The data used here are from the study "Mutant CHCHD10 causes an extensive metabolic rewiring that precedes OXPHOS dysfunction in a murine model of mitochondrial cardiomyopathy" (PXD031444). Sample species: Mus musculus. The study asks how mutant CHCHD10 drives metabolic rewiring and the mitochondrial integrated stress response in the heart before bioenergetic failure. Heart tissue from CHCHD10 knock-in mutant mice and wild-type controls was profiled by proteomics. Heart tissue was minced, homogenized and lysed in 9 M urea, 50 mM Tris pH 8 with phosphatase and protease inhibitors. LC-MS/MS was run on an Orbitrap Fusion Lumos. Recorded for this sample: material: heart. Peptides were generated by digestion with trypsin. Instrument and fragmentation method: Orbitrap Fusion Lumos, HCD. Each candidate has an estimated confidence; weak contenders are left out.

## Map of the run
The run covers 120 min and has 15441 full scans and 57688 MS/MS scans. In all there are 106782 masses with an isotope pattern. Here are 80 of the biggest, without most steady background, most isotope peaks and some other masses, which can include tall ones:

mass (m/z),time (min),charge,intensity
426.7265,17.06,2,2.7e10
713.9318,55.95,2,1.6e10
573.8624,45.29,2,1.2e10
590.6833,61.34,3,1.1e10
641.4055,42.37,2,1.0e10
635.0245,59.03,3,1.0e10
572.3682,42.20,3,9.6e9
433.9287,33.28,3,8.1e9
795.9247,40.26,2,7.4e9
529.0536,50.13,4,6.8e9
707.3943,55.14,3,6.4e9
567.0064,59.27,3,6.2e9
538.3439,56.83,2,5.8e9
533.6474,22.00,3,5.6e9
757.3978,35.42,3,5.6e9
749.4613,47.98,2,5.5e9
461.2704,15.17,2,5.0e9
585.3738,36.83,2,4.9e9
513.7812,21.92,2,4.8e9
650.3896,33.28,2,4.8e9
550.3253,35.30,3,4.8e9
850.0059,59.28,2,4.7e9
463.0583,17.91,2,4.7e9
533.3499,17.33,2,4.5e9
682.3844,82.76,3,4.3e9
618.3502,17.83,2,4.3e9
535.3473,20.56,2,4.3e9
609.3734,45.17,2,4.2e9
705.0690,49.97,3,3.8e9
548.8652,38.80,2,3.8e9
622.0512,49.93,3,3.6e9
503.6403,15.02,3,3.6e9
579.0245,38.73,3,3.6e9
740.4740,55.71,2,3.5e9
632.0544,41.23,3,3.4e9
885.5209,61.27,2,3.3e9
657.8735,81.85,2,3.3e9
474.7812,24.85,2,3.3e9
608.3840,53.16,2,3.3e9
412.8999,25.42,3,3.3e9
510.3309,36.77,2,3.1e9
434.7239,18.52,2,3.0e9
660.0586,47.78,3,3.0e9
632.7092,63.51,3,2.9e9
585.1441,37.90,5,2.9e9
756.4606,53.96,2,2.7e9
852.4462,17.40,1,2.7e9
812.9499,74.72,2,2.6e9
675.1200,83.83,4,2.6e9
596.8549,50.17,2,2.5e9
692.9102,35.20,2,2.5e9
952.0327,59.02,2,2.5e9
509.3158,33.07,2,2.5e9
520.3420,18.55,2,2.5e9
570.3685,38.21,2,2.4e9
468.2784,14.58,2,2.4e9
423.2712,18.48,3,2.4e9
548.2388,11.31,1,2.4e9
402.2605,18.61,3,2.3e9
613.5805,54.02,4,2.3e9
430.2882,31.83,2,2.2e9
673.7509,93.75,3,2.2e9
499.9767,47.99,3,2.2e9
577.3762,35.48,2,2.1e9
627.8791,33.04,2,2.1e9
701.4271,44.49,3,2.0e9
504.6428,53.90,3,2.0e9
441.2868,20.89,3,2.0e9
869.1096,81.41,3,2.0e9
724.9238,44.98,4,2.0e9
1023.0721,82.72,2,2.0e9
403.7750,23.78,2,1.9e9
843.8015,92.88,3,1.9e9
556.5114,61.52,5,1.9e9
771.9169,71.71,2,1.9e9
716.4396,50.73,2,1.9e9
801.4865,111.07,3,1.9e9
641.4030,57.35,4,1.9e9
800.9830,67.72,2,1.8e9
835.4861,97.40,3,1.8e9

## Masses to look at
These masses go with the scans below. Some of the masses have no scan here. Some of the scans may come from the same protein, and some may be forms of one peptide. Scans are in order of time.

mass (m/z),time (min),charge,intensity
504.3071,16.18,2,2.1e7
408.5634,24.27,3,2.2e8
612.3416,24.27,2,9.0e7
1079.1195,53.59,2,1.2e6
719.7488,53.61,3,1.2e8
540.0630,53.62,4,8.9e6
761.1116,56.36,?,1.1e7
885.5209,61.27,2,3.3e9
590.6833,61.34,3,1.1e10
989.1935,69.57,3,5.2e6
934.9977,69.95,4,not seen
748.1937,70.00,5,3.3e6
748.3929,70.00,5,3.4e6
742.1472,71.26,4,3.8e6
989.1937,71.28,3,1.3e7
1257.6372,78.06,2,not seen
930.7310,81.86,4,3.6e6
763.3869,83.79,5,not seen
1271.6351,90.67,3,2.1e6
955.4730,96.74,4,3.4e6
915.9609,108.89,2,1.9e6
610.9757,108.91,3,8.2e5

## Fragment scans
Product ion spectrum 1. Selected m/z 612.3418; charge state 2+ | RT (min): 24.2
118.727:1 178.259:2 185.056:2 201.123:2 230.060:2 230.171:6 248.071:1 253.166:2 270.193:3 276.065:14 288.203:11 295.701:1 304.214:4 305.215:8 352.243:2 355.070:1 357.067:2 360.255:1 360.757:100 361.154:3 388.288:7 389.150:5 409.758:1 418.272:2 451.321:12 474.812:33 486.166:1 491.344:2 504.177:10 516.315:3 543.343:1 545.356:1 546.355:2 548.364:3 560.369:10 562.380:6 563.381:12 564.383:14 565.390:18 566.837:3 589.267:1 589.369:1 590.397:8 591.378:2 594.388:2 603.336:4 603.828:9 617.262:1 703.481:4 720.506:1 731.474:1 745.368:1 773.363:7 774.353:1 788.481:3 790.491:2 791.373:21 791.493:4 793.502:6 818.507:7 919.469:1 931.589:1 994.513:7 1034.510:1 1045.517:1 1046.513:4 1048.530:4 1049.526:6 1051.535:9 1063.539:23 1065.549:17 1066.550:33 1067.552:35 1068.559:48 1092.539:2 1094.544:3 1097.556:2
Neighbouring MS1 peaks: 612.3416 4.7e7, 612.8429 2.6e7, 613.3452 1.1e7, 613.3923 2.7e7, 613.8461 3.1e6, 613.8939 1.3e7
Peaks accounted for: 474.812 -> y5(2+), 276.065 -> b2, 451.321 -> y1, 504.177 -> b4, 603.828 -> precursor-NH3(2+), 590.397 -> y2-NH3, 305.215 -> tag ion, 773.363 -> b6, 818.507 -> y4-NH3, 389.150 -> b3, 703.481 -> y3-NH3, 603.336 -> precursor-H2O(2+), 361.154 -> a3, 418.272 -> y4(2+), 617.262 -> b5, 720.506 -> y3, 931.589 -> y5-NH3, 486.166 -> b4-H2O, 745.368 -> a6, 248.071 -> a2, 409.758 -> y4-NH3(2+), 589.267 -> a5
Candidate: C[Carbamidomethyl]DIDIRK[TMTpro]
Confidence: fairly high

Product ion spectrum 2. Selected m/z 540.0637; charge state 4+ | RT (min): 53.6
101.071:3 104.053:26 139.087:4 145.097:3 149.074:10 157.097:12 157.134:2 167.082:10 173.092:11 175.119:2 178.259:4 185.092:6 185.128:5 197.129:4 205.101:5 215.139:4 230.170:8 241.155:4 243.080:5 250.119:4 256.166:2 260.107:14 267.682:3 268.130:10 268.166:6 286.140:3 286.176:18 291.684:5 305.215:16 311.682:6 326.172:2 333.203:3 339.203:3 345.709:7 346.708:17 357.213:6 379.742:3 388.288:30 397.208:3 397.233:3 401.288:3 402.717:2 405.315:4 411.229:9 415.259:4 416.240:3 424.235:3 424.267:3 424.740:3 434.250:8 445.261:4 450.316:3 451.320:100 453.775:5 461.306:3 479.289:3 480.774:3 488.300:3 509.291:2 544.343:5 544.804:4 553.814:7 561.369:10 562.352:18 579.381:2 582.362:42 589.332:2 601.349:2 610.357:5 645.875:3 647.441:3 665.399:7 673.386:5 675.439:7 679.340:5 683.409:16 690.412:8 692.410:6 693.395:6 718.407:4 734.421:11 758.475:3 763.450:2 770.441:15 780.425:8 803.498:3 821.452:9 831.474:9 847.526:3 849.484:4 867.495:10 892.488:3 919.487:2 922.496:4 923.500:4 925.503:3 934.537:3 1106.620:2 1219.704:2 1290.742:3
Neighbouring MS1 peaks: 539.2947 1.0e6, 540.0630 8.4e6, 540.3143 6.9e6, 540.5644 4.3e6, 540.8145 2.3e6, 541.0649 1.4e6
Peaks accounted for: 451.320 -> y1, 582.362 -> y2, 104.053 -> imm. M, 562.352 -> K[TMTpro]E internal, 286.176 -> ITA internal, 346.708 -> b3(2+), 683.409 -> y3, 305.215 -> tag ion, 770.441 -> y4, 260.107 -> b2, 157.097 -> PS-CO internal, 173.092 -> TA internal, 561.369 -> QK[TMTpro] internal, 167.082 -> PS-H2O internal, 867.495 -> y5, 268.130 -> PST-H2O internal, 411.229 -> b4(2+), 821.452 -> b4, 434.250 -> y5(2+), 690.412 -> QK[TMTpro]E internal, 553.814 -> b7(2+), 675.439 -> K[TMTpro]EI internal, 665.399 -> y3-H2O, 357.213 -> TALA internal, 692.410 -> b3, 268.166 -> ITA-H2O internal, 185.092 -> PS internal, 291.684 -> y2(2+), 544.343 -> K[TMTpro]E-H2O internal, 185.128 -> AL internal, 610.357 -> b8(2+), 243.080 -> b2-NH3, 849.484 -> y5-H2O, 197.129 -> IT-H2O internal, 544.804 -> b7-H2O(2+), 215.139 -> IT internal, 934.537 -> b5, 333.203 -> y3-H2O(2+), 1290.742 -> b9, 145.097 -> TA-CO internal, 645.875 -> b9(2+), 803.498 -> QK[TMTpro]EI internal, 286.140 -> PST internal, 101.071 -> imm. Q, 1106.620 -> b7, 1219.704 -> b8, 256.166 -> ALA internal, 509.291 -> b6-H2O(2+), 157.134 -> AL-CO internal, 601.349 -> b8-H2O(2+), 402.717 -> b4-NH3(2+)
Candidate: MQK[TMTpro]EITALAPSTMK[TMTpro]
Confidence: high

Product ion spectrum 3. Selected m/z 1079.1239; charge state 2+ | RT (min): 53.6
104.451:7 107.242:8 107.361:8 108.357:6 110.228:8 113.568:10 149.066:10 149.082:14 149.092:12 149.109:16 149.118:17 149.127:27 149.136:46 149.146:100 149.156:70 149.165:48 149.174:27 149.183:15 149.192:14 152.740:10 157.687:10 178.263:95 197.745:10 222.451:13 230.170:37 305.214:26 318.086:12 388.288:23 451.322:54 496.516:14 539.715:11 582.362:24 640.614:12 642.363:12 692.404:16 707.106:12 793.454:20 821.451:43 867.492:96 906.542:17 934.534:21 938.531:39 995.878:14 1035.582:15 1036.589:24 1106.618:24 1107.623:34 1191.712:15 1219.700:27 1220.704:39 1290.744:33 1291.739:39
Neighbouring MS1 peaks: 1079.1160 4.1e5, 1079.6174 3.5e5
Same neutral mass as scan 2, at another charge and at about the same time. The peaks in common include scan 2's b4, b5, b7, b8, b9, y1, y2 and y5.
Peaks accounted for: 867.492 -> y5, 451.322 -> y1, 821.451 -> b4, 938.531 -> y6, 1291.739 -> b9 13C, 1220.704 -> b8 13C, 1290.744 -> b9, 1219.700 -> b8, 305.214 -> tag ion, 582.362 -> y2, 1106.618 -> b7, 934.534 -> b5, 793.454 -> a4, 906.542 -> a5, 692.404 -> b3, 1191.712 -> a8, 1035.582 -> b6
Candidate: MQK[TMTpro]EITALAPSTMK[TMTpro]
Confidence: high

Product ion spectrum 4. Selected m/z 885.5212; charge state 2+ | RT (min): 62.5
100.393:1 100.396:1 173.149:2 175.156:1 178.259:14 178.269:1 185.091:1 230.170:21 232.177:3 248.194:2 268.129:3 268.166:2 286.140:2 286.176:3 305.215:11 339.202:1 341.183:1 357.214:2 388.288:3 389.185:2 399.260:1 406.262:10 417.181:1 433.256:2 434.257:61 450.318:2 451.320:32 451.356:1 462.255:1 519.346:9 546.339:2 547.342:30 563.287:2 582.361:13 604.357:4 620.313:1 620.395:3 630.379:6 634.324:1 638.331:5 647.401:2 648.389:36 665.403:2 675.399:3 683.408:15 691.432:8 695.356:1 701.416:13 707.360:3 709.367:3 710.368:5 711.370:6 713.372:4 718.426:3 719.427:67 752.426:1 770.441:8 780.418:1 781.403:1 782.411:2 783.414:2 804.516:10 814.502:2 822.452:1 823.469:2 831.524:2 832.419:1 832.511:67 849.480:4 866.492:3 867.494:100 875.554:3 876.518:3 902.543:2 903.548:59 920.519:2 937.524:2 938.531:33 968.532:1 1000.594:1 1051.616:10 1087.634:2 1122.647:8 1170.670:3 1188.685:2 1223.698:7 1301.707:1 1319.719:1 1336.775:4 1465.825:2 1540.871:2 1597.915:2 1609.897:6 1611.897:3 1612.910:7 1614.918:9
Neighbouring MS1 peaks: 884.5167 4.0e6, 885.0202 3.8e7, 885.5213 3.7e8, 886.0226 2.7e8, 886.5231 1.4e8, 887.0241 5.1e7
Relative to scan 2, this peptide measures about 387.20 Da lighter. Recurring here: scan 2's y1, y2, y3, y4 and y5. Shifted by that mass: scan 2's b4 to 434.257 (b1 here), b5 to 547.342 (b2 here), b7 to 719.427 (b4 here), b8 to 832.511 (b5 here), b9 to 903.548 (b6 here).
Peaks accounted for: 867.494 -> y5, 719.427 -> b4, 832.511 -> b5, 434.257 -> b1, 903.548 -> b6, 648.389 -> b3, 938.531 -> y6, 451.320 -> y1, 547.342 -> b2, 683.408 -> y3, 701.416 -> b4-H2O, 582.361 -> y2, 305.215 -> tag ion, 804.516 -> a5, 1051.616 -> y7, 406.262 -> a1, 519.346 -> a2, 691.432 -> a4, 770.441 -> y4, 1122.647 -> y8, 1223.698 -> y9, 630.379 -> b3-H2O, 849.480 -> y5-H2O, 1336.775 -> y10, 876.518 -> precursor-H2O(2+), 875.554 -> a6, 268.129 -> PST-H2O internal, 620.395 -> a3, 286.176 -> ITA internal, 1170.670 -> b9-H2O, 286.140 -> PST internal, 1188.685 -> b9, 1087.634 -> b8, 814.502 -> b5-H2O, 357.214 -> TALA internal, 665.403 -> y3-H2O, 268.166 -> ITA-H2O internal, 920.519 -> y6-H2O, 1301.707 -> b10-H2O, 1319.719 -> b10, 752.426 -> y4-H2O, 417.181 -> PSTM internal, 1000.594 -> b7, 185.091 -> PS internal, 399.260 -> ITAL internal
Candidate: [TMTpro]-EITALAPSTMK[TMTpro]
Confidence: high

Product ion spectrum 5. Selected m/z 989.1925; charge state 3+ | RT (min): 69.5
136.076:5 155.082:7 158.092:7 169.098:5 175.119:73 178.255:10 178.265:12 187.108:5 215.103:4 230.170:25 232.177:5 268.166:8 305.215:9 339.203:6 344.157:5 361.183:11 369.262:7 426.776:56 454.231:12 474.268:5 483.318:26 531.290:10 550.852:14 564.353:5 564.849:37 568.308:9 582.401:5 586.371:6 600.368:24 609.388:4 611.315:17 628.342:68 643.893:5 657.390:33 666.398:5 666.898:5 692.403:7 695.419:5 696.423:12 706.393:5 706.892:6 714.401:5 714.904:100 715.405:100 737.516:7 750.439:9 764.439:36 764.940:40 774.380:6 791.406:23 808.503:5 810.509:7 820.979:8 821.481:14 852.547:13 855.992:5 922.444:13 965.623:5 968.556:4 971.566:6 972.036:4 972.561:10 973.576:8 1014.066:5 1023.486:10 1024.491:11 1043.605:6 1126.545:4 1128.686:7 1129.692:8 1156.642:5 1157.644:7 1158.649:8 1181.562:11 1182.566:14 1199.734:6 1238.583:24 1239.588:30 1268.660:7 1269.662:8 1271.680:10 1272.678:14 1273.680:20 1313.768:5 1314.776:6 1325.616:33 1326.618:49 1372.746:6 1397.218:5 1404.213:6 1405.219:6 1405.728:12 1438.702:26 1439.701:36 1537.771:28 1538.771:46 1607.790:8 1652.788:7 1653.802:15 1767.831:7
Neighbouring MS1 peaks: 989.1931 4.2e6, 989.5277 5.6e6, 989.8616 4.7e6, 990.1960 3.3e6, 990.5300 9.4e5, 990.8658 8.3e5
Peaks accounted for: 715.405 -> b7(2+) 13C, 714.904 -> b7(2+), 175.119 -> y1, 628.342 -> y6, 426.776 -> b2(2+), 1326.618 -> y13 13C, 1538.771 -> y15 13C, 764.940 -> b8(2+) 13C, 564.849 -> b4(2+), 1439.701 -> y14 13C, 764.439 -> b8(2+), 657.390 -> b6(2+), 1325.616 -> y13, 1239.588 -> y12 13C, 1537.771 -> y15, 1438.702 -> y14, 483.318 -> b3(2+), 1238.583 -> y12, 600.368 -> b5(2+), 791.406 -> y7, 611.315 -> y6-NH3, 1182.566 -> y11 13C, 821.481 -> b9(2+) 13C, 852.547 -> b2, 922.444 -> y8, 454.231 -> PGIAD internal, 1181.562 -> y11, 1024.491 -> y9 13C, 361.183 -> y3, 1023.486 -> y9, 531.290 -> y5, 305.215 -> tag ion, 820.979 -> b9(2+), 268.166 -> PGI internal, 1129.692 -> b4 13C, 155.082 -> PG internal, 737.516 -> b1, 158.092 -> y1-NH3, 369.262 -> b1(2+), 1128.686 -> b4, 1652.788 -> y16, 774.380 -> y7-NH3, 339.203 -> PGIA internal, 706.892 -> b7-NH3(2+) 13C, 1314.776 -> b6 13C, 1199.734 -> b5, 187.108 -> N[Deamidated]V-CO internal, 706.393 -> b7-NH3(2+), 136.076 -> imm. Y, 965.623 -> b3, 1313.768 -> b6, 474.268 -> y4, 344.157 -> y3-NH3, 215.103 -> N[Deamidated]V internal, 972.036 -> b13(2+)
Candidate: [TMTpro]-K[TMTpro]DLYANN[Deamidated]VLSGGTTMYPGIADR
Confidence: high

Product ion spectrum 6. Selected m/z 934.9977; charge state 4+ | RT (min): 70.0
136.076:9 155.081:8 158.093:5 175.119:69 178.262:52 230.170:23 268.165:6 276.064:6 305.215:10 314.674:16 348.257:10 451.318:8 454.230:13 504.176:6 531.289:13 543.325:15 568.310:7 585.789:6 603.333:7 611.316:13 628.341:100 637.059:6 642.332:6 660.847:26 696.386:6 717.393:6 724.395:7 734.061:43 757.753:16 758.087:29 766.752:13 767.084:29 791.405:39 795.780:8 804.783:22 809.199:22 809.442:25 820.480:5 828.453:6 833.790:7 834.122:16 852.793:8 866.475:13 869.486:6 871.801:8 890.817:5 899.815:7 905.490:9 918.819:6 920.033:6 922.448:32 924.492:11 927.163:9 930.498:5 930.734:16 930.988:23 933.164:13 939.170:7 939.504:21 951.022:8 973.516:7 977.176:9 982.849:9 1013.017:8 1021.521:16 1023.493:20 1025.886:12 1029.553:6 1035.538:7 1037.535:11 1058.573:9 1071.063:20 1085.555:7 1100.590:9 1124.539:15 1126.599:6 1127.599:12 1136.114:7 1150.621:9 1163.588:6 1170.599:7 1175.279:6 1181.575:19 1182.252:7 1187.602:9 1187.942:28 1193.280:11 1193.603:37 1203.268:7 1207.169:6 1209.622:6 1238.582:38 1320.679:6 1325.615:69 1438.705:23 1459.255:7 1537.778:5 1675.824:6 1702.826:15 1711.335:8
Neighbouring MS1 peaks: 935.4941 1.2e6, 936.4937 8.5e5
Relative to scan 5, this peptide measures about 771.41 Da heavier. Recurring here: scan 5's y7, y8, y9, y11, y12, y13, y14 and y15. Shifted by that mass, divided by the ion's charge: scan 5's b7(2+) to 1100.590 (b13(2+) here).
Peaks accounted for: 628.341 -> y6, 175.119 -> y1, 1325.615 -> y13, 734.061 -> b13(3+), 791.405 -> y7, 1238.582 -> y12, 922.448 -> y8, 767.084 -> b14(3+), 1438.705 -> y14, 930.988 -> precursor-NH3(4+) 13C, 804.783 -> b15(3+), 939.504 -> y23(3+), 1023.493 -> y9, 1181.575 -> y11, 930.734 -> precursor-NH3(4+), 834.122 -> b16(3+) 13C, 314.674 -> y6(2+), 1124.539 -> y10, 454.230 -> PGIAD internal, 611.316 -> y6-NH3, 531.289 -> y5, 305.215 -> tag ion, 982.849 -> b21(3+), 905.490 -> b19(3+), 136.076 -> imm. Y, 1100.590 -> b13(2+), 951.022 -> b10(2+), 155.081 -> PG internal, 871.801 -> b18(3+), 852.793 -> b17(3+), 939.170 -> b20(3+), 833.790 -> b16(3+), 869.486 -> b9(2+), 268.165 -> PGI internal, 1537.778 -> y15, 158.093 -> y1-NH3
Candidate: [TMTpro]-C[Carbamidomethyl]DIDIRK[TMTpro]DLYANNVLSGGTTMYPGIADR
Confidence: fairly high

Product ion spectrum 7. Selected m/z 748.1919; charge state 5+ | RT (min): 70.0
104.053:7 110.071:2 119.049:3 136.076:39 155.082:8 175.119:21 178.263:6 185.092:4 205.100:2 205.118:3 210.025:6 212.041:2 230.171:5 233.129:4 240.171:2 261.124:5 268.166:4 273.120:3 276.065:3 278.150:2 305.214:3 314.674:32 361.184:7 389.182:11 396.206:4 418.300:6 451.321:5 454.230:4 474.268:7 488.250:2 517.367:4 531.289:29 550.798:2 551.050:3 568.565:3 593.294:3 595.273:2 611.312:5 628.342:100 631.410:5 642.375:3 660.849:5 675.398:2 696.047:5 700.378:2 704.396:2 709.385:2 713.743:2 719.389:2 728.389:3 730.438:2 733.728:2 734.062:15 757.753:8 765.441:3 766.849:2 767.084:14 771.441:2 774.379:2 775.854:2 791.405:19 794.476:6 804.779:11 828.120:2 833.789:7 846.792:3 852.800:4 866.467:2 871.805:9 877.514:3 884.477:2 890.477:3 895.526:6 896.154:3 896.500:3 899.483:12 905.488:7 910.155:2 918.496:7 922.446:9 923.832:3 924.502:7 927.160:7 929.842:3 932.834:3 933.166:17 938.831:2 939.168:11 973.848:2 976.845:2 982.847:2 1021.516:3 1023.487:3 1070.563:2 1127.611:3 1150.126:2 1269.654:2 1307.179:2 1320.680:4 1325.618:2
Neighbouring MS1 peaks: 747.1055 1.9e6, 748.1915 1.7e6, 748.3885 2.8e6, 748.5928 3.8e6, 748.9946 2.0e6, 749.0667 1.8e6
Same neutral mass as scan 6, at another charge and at about the same time. Recurring here: that scan's y1, y5, y6, y6(2+), y7, y8, y9 and y13.
Peaks accounted for: 628.342 -> y6, 136.076 -> imm. Y, 314.674 -> y6(2+), 531.289 -> y5, 175.119 -> y1, 791.405 -> y7, 734.062 -> b13(3+), 767.084 -> b14(3+), 804.779 -> b15(3+), 939.168 -> b20(3+), 871.805 -> b18(3+), 922.446 -> y8, 155.082 -> PG internal, 905.488 -> b19(3+), 474.268 -> y4, 361.184 -> y3, 833.789 -> b16(3+), 104.053 -> imm. M, 261.124 -> YP internal, 696.047 -> b12(3+), 611.312 -> y6-NH3, 233.129 -> YP-CO internal, 852.800 -> b17(3+), 268.166 -> PGI internal, 396.206 -> y7(2+), 454.230 -> PGIAD internal, 1023.487 -> y9, 305.214 -> tag ion, 273.120 -> y2-NH3, 982.847 -> b21(3+), 1325.618 -> y13, 774.379 -> y7-NH3, 1150.126 -> b14(2+)
Candidate: [TMTpro]-C[Carbamidomethyl]DIDIRK[TMTpro]DLYANNVLSGGTTMYPGIADR
Confidence: high

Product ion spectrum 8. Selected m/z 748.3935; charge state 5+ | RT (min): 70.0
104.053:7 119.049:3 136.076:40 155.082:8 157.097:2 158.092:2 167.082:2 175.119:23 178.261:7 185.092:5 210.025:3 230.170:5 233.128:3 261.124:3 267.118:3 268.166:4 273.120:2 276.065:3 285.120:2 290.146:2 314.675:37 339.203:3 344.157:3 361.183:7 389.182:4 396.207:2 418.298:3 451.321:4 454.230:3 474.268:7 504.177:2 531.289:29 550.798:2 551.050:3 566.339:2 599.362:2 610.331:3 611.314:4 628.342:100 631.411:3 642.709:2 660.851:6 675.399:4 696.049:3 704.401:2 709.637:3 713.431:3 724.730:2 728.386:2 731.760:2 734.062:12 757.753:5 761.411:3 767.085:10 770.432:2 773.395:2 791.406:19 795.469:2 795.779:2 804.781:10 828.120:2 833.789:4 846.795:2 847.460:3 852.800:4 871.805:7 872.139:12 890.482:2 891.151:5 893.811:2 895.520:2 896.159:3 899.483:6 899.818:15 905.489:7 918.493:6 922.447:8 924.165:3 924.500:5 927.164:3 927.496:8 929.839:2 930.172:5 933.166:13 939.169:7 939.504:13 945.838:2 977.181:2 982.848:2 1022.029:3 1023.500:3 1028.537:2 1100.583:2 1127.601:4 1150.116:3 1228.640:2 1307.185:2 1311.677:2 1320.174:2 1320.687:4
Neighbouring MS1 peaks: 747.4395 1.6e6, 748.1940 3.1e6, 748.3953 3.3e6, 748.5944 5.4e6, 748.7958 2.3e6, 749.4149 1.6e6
Peaks accounted for: 628.342 -> y6, 136.076 -> imm. Y, 314.675 -> y6(2+), 531.289 -> y5, 175.119 -> y1, 791.406 -> y7, 939.504 -> y23(3+), 872.139 -> b18(3+) 13C, 734.062 -> b13(3+), 767.085 -> b14(3+), 804.781 -> b15(3+), 155.082 -> PG internal, 922.447 -> y8, 361.183 -> y3, 939.169 -> b20(3+), 104.053 -> imm. M, 905.489 -> b19(3+), 474.268 -> y4, 871.805 -> b18(3+), 833.789 -> b16(3+), 852.800 -> b17(3+), 611.314 -> y6-NH3, 268.166 -> PGI internal, 339.203 -> PGIA internal, 454.230 -> PGIAD internal, 610.331 -> y6-H2O, 696.049 -> b12(3+), 261.124 -> YP internal, 1023.500 -> y9, 344.157 -> y3-NH3, 233.128 -> YP-CO internal, 1150.116 -> b14(2+), 396.207 -> y7(2+), 158.092 -> y1-NH3, 1100.583 -> b13(2+), 273.120 -> y2-NH3, 290.146 -> y2, 977.181 -> y24(3+), 982.848 -> b21(3+), 773.395 -> y7-H2O
Candidate: [TMTpro]-C[Carbamidomethyl]DIDIRK[TMTpro]DLYANNVLSGGTTMYPGIADR via the M+1 peak
Confidence: high

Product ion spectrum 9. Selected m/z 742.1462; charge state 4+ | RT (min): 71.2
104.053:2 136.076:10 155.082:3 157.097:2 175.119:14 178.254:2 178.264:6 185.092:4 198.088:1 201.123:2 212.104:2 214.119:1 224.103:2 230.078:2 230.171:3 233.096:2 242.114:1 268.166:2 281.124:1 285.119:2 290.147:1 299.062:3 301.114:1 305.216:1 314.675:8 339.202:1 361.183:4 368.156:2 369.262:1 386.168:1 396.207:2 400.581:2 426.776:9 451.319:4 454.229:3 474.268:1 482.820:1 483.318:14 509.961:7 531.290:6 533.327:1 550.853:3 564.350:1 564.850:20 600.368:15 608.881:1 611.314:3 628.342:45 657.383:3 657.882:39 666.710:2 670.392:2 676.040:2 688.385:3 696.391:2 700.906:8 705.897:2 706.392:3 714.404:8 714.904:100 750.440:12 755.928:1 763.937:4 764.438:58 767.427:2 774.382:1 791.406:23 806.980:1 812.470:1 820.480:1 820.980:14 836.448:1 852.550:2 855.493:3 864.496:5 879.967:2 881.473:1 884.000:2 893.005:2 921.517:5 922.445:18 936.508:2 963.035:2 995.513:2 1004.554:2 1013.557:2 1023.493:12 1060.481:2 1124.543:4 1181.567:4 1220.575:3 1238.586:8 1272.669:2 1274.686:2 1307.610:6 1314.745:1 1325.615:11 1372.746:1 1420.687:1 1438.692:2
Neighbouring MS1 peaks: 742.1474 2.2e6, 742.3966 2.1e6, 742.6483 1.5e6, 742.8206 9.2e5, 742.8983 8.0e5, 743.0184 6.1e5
Same neutral mass as scan 5, at another charge, but 2 min later. A modification may sit on another residue here, which would move the fragments between the two sites. Recurring here: scan 5's y6, y7, y8, y9, y11, y12, y13 and y14.
Peaks accounted for: 714.904 -> b7(2+), 764.438 -> b8(2+), 628.342 -> y6, 657.882 -> b6(2+), 791.406 -> y7, 564.850 -> b4(2+), 922.445 -> y8, 600.368 -> b5(2+), 175.119 -> y1, 820.980 -> b9(2+), 483.318 -> b3(2+), 1023.493 -> y9, 1325.615 -> y13, 136.076 -> imm. Y, 426.776 -> b2(2+), 314.675 -> y6(2+), 1238.586 -> y12, 531.290 -> y5, 1307.610 -> y13-H2O, 921.517 -> b12(2+), 864.496 -> b10(2+), 1124.543 -> y10, 1181.567 -> y11, 361.183 -> y3, 611.314 -> y6-NH3, 855.493 -> b10-H2O(2+), 706.392 -> b7-NH3(2+), 454.229 -> PGIAD internal, 155.082 -> PG internal, 1220.575 -> y12-H2O, 230.078 -> N[Deamidated]N internal, 852.550 -> b2, 893.005 -> b11(2+), 1013.557 -> b14-H2O(2+), 268.166 -> PGI internal, 963.035 -> b13-H2O(2+), 884.000 -> b11-H2O(2+), 1438.692 -> y14, 233.096 -> TM internal, 705.897 -> b7-H2O(2+), 396.207 -> y7(2+), 201.123 -> LS internal, 104.053 -> imm. M, 1420.687 -> y14-H2O, 812.470 -> b9-NH3(2+), 755.928 -> b8-NH3(2+), 474.268 -> y4, 774.382 -> y7-NH3, 290.147 -> y2, 305.216 -> tag ion, 214.119 -> NV internal, 301.114 -> AN[Deamidated]N internal, 339.202 -> PGIA internal, 369.262 -> b1(2+)
Candidate: [TMTpro]-K[TMTpro]DLYAN[Deamidated]NVLSGGTTMYPGIADR
Confidence: fairly high

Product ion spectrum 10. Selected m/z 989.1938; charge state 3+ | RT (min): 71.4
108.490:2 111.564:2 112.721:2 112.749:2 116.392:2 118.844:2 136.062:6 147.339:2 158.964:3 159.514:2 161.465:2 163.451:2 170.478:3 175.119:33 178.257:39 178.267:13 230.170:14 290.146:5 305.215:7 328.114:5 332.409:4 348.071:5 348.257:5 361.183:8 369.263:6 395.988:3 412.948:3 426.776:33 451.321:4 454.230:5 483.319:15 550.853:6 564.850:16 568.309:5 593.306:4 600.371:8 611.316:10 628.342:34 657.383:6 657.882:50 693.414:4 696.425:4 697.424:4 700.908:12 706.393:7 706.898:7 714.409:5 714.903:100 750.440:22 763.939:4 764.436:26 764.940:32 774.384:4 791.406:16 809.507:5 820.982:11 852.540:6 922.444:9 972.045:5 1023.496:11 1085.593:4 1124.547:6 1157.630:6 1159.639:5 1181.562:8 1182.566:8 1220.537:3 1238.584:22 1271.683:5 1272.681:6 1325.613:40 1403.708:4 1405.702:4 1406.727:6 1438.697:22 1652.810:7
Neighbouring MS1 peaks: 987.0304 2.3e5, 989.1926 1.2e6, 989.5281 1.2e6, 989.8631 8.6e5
Same neutral mass as scan 9, at another charge and at about the same time. The peaks in common include that scan's y7, y8, y9, y10, y11, y12, y13 and y14.
Peaks accounted for: 714.903 -> b7(2+), 657.882 -> b6(2+), 1325.613 -> y13, 628.342 -> y6, 426.776 -> b2(2+), 175.119 -> y1, 764.940 -> b8(2+) 13C, 764.436 -> b8(2+), 1238.584 -> y12, 1438.697 -> y14, 564.850 -> b4(2+), 791.406 -> y7, 483.319 -> b3(2+), 1023.496 -> y9, 820.982 -> b9(2+), 611.316 -> y6-NH3, 922.444 -> y8, 1182.566 -> y11 13C, 1181.562 -> y11, 361.183 -> y3, 600.371 -> b5(2+), 706.898 -> b7-NH3(2+) 13C, 305.215 -> tag ion, 706.393 -> b7-NH3(2+), 852.540 -> b2, 1124.547 -> y10, 369.263 -> b1(2+), 454.230 -> PGIAD internal, 972.045 -> b13(2+), 290.146 -> y2, 774.384 -> y7-NH3
Candidate: [TMTpro]-K[TMTpro]DLYAN[Deamidated]NVLSGGTTMYPGIADR
Confidence: medium
Other candidates: [TMTpro]-K[TMTpro]DLYANN[Deamidated]VLSGGTTMYPGIADR (very low)
The fragments leave the site open.

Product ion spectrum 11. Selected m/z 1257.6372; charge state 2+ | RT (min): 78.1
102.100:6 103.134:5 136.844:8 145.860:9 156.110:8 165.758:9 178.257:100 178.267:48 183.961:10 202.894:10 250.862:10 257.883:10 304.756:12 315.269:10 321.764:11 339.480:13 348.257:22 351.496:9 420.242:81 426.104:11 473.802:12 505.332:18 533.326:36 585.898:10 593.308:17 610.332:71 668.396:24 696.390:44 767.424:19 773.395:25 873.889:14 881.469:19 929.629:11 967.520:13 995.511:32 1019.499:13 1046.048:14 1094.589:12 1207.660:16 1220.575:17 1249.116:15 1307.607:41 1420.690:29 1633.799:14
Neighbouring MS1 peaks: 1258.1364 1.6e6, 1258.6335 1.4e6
Peaks accounted for: 420.242 -> b1, 610.332 -> y6, 696.390 -> b3, 1307.607 -> y13, 533.326 -> b2, 995.511 -> b6, 1420.690 -> y14, 773.395 -> y7, 668.396 -> a3, 767.424 -> b4, 881.469 -> b5, 505.332 -> a2, 593.308 -> y6-NH3, 1220.575 -> y12, 1207.660 -> b8, 1249.116 -> precursor-NH3(2+), 1633.799 -> y16, 967.520 -> a6, 1094.589 -> b7
Candidate: [TMTpro]-DLYANNVLSGGTTMYPGIAD[Dehydrated]R
Confidence: medium

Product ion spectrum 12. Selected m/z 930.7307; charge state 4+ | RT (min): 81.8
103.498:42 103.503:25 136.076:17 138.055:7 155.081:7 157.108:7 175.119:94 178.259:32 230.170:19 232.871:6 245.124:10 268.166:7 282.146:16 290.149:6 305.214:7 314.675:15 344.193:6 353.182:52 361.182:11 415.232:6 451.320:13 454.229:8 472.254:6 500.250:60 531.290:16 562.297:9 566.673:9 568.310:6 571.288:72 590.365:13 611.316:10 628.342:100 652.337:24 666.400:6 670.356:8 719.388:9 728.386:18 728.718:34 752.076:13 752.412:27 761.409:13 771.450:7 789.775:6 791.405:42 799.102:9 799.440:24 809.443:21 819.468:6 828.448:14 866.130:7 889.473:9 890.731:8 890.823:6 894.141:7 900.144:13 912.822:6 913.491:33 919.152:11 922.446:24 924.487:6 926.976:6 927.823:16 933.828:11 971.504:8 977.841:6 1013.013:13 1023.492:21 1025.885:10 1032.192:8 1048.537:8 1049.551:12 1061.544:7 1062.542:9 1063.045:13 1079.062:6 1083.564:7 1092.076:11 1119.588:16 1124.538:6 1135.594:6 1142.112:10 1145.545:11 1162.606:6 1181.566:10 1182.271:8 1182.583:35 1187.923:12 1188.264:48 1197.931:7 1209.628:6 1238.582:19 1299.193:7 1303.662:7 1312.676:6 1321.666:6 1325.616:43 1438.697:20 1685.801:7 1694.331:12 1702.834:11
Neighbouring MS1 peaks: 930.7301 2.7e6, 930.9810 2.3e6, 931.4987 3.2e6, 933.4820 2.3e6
Peaks accounted for: 628.342 -> y6, 175.119 -> y1, 1325.616 -> y13, 791.405 -> y7, 728.718 -> b13(3+) 13C, 799.440 -> b15(3+) 13C, 922.446 -> y8, 1023.492 -> y9, 1438.697 -> y14, 1238.582 -> y12, 728.386 -> b13(3+), 136.076 -> imm. Y, 531.290 -> y5, 314.675 -> y6(2+), 761.409 -> b14(3+), 361.182 -> y3, 933.828 -> y23(3+), 1092.076 -> b13(2+), 611.316 -> y6-NH3, 1181.566 -> y11, 799.102 -> b15(3+), 971.504 -> y24(3+), 454.229 -> PGIAD internal, 157.108 -> y1-H2O, 305.214 -> tag ion, 268.166 -> PGI internal, 866.130 -> b18(3+), 1083.564 -> b13-NH3(2+), 290.149 -> y2, 1124.538 -> y10
Candidate: [TMTpro]-C[Carbamidomethyl]DIDIRK[TMTpro]DLYAN[Ammonia-loss]NVLSGGTTMYPGIADR
Confidence: very low
Other candidates: [TMTpro]-C[Carbamidomethyl]DIDIRK[TMTpro]DLYANN[Ammonia-loss]VLSGGTTMYPGIADR (very low)
The fragments leave the site open.

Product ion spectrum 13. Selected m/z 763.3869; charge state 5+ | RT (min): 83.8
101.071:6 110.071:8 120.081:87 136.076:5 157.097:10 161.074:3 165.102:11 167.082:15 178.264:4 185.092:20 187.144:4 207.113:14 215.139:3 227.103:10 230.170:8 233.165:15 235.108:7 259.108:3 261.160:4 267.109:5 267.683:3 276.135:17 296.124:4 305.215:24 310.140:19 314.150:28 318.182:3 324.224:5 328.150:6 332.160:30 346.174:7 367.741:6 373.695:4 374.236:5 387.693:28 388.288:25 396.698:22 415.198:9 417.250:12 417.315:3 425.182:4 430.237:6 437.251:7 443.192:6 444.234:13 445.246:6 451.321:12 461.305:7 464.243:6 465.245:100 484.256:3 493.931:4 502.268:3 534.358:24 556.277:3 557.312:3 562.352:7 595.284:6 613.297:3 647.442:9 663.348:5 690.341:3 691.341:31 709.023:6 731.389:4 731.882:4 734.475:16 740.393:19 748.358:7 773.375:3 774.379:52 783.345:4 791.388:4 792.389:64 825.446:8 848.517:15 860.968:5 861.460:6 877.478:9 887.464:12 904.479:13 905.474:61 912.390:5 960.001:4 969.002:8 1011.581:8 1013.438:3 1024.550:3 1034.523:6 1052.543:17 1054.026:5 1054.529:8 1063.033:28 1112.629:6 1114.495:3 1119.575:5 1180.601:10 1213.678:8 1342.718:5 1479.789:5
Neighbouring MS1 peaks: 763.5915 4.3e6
Peaks accounted for: 465.245 -> b1, 120.081 -> imm. F, 792.389 -> b4, 905.474 -> b5, 774.379 -> b4-H2O, 691.341 -> b3, 332.160 -> PSF internal, 314.150 -> PSF-H2O internal, 305.215 -> tag ion, 534.358 -> y2-CH4SO, 310.140 -> PET-H2O internal, 1052.543 -> b6, 734.475 -> y4-CH4SO, 848.517 -> y5-CH4SO, 887.464 -> b5-H2O, 451.321 -> y1, 1180.601 -> b7, 877.478 -> a5, 647.442 -> y3-CH4SO, 1213.678 -> y8-CH4SO, 110.071 -> imm. H, 1011.581 -> y6-CH4SO, 437.251 -> a1, 328.150 -> PET internal, 1112.629 -> y7-CH4SO, 1034.523 -> b6-H2O, 101.071 -> imm. Q, 445.246 -> PSFI internal, 136.076 -> imm. Y, 1342.718 -> y9-CH4SO, 663.348 -> a3, 1024.550 -> a6, 502.268 -> PSFIG internal, 318.182 -> FIG internal
Candidate: [TMTpro]-C[Carbamidomethyl]PETLFQPSFIGMESAGIHETTYNSIM[Oxidation]K[TMTpro]
Confidence: medium
Other candidates: [TMTpro]-C[Carbamidomethyl]PETLFQPSFIGM[Oxidation]ESAGIHETTYNSIMK[TMTpro] (very low)
The fragments leave the site open.

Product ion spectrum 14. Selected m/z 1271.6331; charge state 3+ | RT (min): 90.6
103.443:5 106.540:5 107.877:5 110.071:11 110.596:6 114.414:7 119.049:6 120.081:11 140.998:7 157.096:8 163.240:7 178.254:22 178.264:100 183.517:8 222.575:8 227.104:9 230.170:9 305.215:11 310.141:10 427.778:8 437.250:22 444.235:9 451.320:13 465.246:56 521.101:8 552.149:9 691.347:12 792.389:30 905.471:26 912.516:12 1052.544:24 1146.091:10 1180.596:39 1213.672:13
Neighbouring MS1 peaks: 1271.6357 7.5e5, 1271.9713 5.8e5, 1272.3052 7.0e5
Peaks accounted for: 465.246 -> b1, 1180.596 -> b7, 792.389 -> b4, 905.471 -> b5, 1052.544 -> b6, 437.250 -> a1, 451.320 -> y1, 1213.672 -> y8-CH4SO, 912.516 -> y5, 691.347 -> b3, 120.081 -> imm. F, 110.071 -> imm. H, 305.215 -> tag ion, 227.104 -> PE internal
Candidate: [TMTpro]-C[Carbamidomethyl]PETLFQPSFIGMESAGIHETTYNSIM[Oxidation]K[TMTpro]
Confidence: fairly high

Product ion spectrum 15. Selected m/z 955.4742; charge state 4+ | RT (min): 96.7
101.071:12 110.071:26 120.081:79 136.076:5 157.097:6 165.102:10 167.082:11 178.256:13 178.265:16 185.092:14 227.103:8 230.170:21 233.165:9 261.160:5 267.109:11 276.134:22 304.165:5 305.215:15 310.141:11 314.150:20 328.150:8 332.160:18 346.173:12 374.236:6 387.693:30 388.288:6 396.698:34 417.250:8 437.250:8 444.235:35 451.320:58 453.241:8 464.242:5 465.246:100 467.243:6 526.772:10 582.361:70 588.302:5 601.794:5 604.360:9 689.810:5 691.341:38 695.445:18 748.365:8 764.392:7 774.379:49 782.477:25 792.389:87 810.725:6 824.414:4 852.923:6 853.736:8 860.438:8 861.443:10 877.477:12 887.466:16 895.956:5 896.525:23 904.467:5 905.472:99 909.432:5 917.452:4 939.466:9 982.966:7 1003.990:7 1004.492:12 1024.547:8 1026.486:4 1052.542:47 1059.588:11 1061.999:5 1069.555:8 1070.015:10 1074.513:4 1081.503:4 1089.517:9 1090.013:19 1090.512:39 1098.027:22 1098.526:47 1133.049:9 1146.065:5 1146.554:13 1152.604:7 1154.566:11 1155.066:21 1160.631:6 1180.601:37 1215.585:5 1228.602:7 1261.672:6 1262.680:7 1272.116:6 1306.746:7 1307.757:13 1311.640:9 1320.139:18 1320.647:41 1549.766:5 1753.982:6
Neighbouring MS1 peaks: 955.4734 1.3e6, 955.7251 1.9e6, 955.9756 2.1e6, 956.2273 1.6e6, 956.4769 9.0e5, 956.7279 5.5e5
Against scan 14, the neutral mass is about 5.99 Da heavier. Shared peaks include scan 14's b1, b3, b4, b5, b6, b7 and y1.
Peaks accounted for: 465.246 -> b1, 905.472 -> b5, 792.389 -> b4, 120.081 -> imm. F, 582.361 -> y2, 451.320 -> y1, 774.379 -> b4-H2O, 1052.542 -> b6, 1098.526 -> y17(2+) 13C, 1320.647 -> y21(2+) 13C, 1090.512 -> y17-NH3(2+) 13C2, 691.341 -> b3, 1180.601 -> b7, 110.071 -> imm. H, 782.477 -> y4, 896.525 -> y5, 1098.027 -> y17(2+), 276.134 -> FQ internal, 1155.066 -> y18(2+) 13C, 314.150 -> PSF-H2O internal, 1090.013 -> y17-NH3(2+) 13C, 332.160 -> PSF internal, 1320.139 -> y21(2+), 695.445 -> y3, 887.466 -> b5-H2O, 305.215 -> tag ion, 185.092 -> PS internal, 877.477 -> a5, 101.071 -> imm. Q, 1004.492 -> y15(2+) 13C, 1059.588 -> y6, 167.082 -> PS-H2O internal, 1154.566 -> y18(2+), 310.141 -> PET-H2O internal, 1311.640 -> y21-NH3(2+), 233.165 -> LF-CO internal, 1089.517 -> y17-NH3(2+), 939.466 -> y14(2+), 437.250 -> a1, 227.103 -> PE internal, 328.150 -> PET internal, 1024.547 -> a6, 860.438 -> y12(2+), 1152.604 -> a7, 764.392 -> a4, 1003.990 -> y15(2+), 1262.680 -> y8 13C, 1160.631 -> y7, 1261.672 -> y8, 157.097 -> PS-CO internal, 895.956 -> y13(2+), 588.302 -> PETLF internal, 1549.766 -> y10, 136.076 -> imm. Y, 261.160 -> LF internal
Candidate: [TMTpro]-C[Carbamidomethyl]PETLFQPSFIGMESAGIHETTYNSIMK[TMTpro] with a sodium ion in place of a proton (+21.982 Da) (unlocalised)
Confidence: fairly high

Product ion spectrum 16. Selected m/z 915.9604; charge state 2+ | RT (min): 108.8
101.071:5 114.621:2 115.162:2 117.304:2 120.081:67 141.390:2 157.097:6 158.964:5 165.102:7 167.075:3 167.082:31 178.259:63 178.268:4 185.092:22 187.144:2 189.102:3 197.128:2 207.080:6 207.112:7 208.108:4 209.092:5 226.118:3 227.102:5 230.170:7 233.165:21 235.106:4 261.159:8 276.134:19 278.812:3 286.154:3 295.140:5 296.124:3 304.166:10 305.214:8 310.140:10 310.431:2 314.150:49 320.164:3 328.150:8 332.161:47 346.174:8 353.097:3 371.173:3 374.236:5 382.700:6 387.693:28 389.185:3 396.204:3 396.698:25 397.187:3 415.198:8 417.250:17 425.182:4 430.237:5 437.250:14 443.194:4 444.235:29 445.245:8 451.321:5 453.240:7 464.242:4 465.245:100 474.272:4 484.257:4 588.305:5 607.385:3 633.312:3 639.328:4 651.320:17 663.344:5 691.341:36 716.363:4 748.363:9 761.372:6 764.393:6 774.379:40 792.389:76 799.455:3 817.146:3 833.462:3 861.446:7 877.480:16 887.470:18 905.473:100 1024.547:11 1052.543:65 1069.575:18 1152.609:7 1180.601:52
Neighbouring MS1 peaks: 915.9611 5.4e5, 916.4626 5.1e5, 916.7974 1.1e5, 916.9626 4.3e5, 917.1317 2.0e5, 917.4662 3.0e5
Relative to scan 14, this peptide measures about 1981.97 Da lighter. Recurring here: that scan's b1, b3, b4, b5, b6 and b7.
Peaks accounted for: 465.245 -> b1, 905.473 -> b5, 792.389 -> b4, 120.081 -> imm. F, 1052.543 -> b6, 1180.601 -> b7, 314.150 -> PSF-H2O internal, 332.161 -> PSF internal, 774.379 -> b4-H2O, 691.341 -> b3, 167.082 -> PS-H2O internal, 185.092 -> PS internal, 233.165 -> LF-CO internal, 276.134 -> FQ internal, 887.470 -> b5-H2O, 651.320 -> y6, 877.480 -> a5, 437.250 -> a1, 1024.547 -> a6, 310.140 -> PET-H2O internal, 305.214 -> tag ion, 445.245 -> PSFI internal, 261.159 -> LF internal, 328.150 -> PET internal, 1152.609 -> a7, 207.112 -> SF-CO internal, 761.372 -> y7-H2O, 764.393 -> a4, 207.080 -> y2, 157.097 -> PS-CO internal, 227.102 -> PE internal, 663.344 -> a3, 101.071 -> imm. Q, 209.092 -> PE-H2O internal, 588.305 -> PETLF internal, 235.106 -> SF internal, 716.363 -> PETLFQ internal, 320.164 -> y3, 633.312 -> y6-H2O, 226.118 -> QP internal
Candidate: [TMTpro]-C[Carbamidomethyl]PETLFQPSFIGM
Confidence: high

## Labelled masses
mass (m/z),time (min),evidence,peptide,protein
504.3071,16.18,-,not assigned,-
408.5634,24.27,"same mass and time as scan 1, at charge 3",C[Carbamidomethyl]DIDIRK[TMTpro],Acta2 (or a close relative)
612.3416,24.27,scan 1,C[Carbamidomethyl]DIDIRK[TMTpro],Acta2 (or a close relative)
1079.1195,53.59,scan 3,MQK[TMTpro]EITALAPSTMK[TMTpro],Acta2 (or a close relative)
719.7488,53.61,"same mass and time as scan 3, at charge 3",MQK[TMTpro]EITALAPSTMK[TMTpro],Acta2 (or a close relative)
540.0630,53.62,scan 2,MQK[TMTpro]EITALAPSTMK[TMTpro],Acta2 (or a close relative)
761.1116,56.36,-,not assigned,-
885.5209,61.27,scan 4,[TMTpro]-EITALAPSTMK[TMTpro],Acta2 (or a close relative)
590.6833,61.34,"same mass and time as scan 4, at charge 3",[TMTpro]-EITALAPSTMK[TMTpro],Acta2 (or a close relative)
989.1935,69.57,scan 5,[TMTpro]-K[TMTpro]DLYANN[Deamidated]VLSGGTTMYPGIADR,Acta2 (or a close relative)
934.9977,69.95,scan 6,[TMTpro]-C[Carbamidomethyl]DIDIRK[TMTpro]DLYANNVLSGGTTMYPGIADR,Acta2 (or a close relative)
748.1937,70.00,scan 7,[TMTpro]-C[Carbamidomethyl]DIDIRK[TMTpro]DLYANNVLSGGTTMYPGIADR,Acta2 (or a close relative)
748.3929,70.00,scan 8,[TMTpro]-C[Carbamidomethyl]DIDIRK[TMTpro]DLYANNVLSGGTTMYPGIADR via the M+1 peak,Acta2 (or a close relative)
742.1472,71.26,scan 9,[TMTpro]-K[TMTpro]DLYAN[Deamidated]NVLSGGTTMYPGIADR,Acta2 (or a close relative)
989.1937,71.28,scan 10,[TMTpro]-K[TMTpro]DLYAN[Deamidated]NVLSGGTTMYPGIADR (site uncertain),Acta2 (or a close relative)
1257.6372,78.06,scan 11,[TMTpro]-DLYANNVLSGGTTMYPGIAD[Dehydrated]R (uncertain),"Acta2 (or a close relative), if the peptide is right"
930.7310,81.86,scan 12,[TMTpro]-C[Carbamidomethyl]DIDIRK[TMTpro]DLYAN[Ammonia-loss]NVLSGGTTMYPGIADR (only a guess),"Acta2 (or a close relative), if the peptide is right"
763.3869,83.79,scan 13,[TMTpro]-C[Carbamidomethyl]PETLFQPSFIGMESAGIHETTYNSIM[Oxidation]K[TMTpro] (site uncertain),Acta2 (or a close relative)
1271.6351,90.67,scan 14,[TMTpro]-C[Carbamidomethyl]PETLFQPSFIGMESAGIHETTYNSIM[Oxidation]K[TMTpro],Acta2 (or a close relative)
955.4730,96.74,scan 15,[TMTpro]-C[Carbamidomethyl]PETLFQPSFIGMESAGIHETTYNSIMK[TMTpro] + a sodium ion in place of a proton (+21.982 Da) (site open),Acta2 (or a close relative)
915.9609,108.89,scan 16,[TMTpro]-C[Carbamidomethyl]PETLFQPSFIGM,Acta2 (or a close relative)
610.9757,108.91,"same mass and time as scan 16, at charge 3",[TMTpro]-C[Carbamidomethyl]PETLFQPSFIGM,Acta2 (or a close relative)

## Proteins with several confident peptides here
- Scans 1, 2, 3, 4, 5, 6, 7, 8, 9, 10, 13, 14, 15 and 16: 7 peptides of Actin, aortic smooth muscle (Acta2, P62737). These scans cover residues 259-328 of its 377 residues. Each could also come from a close relative. Scans 11 and 12 may belong here too.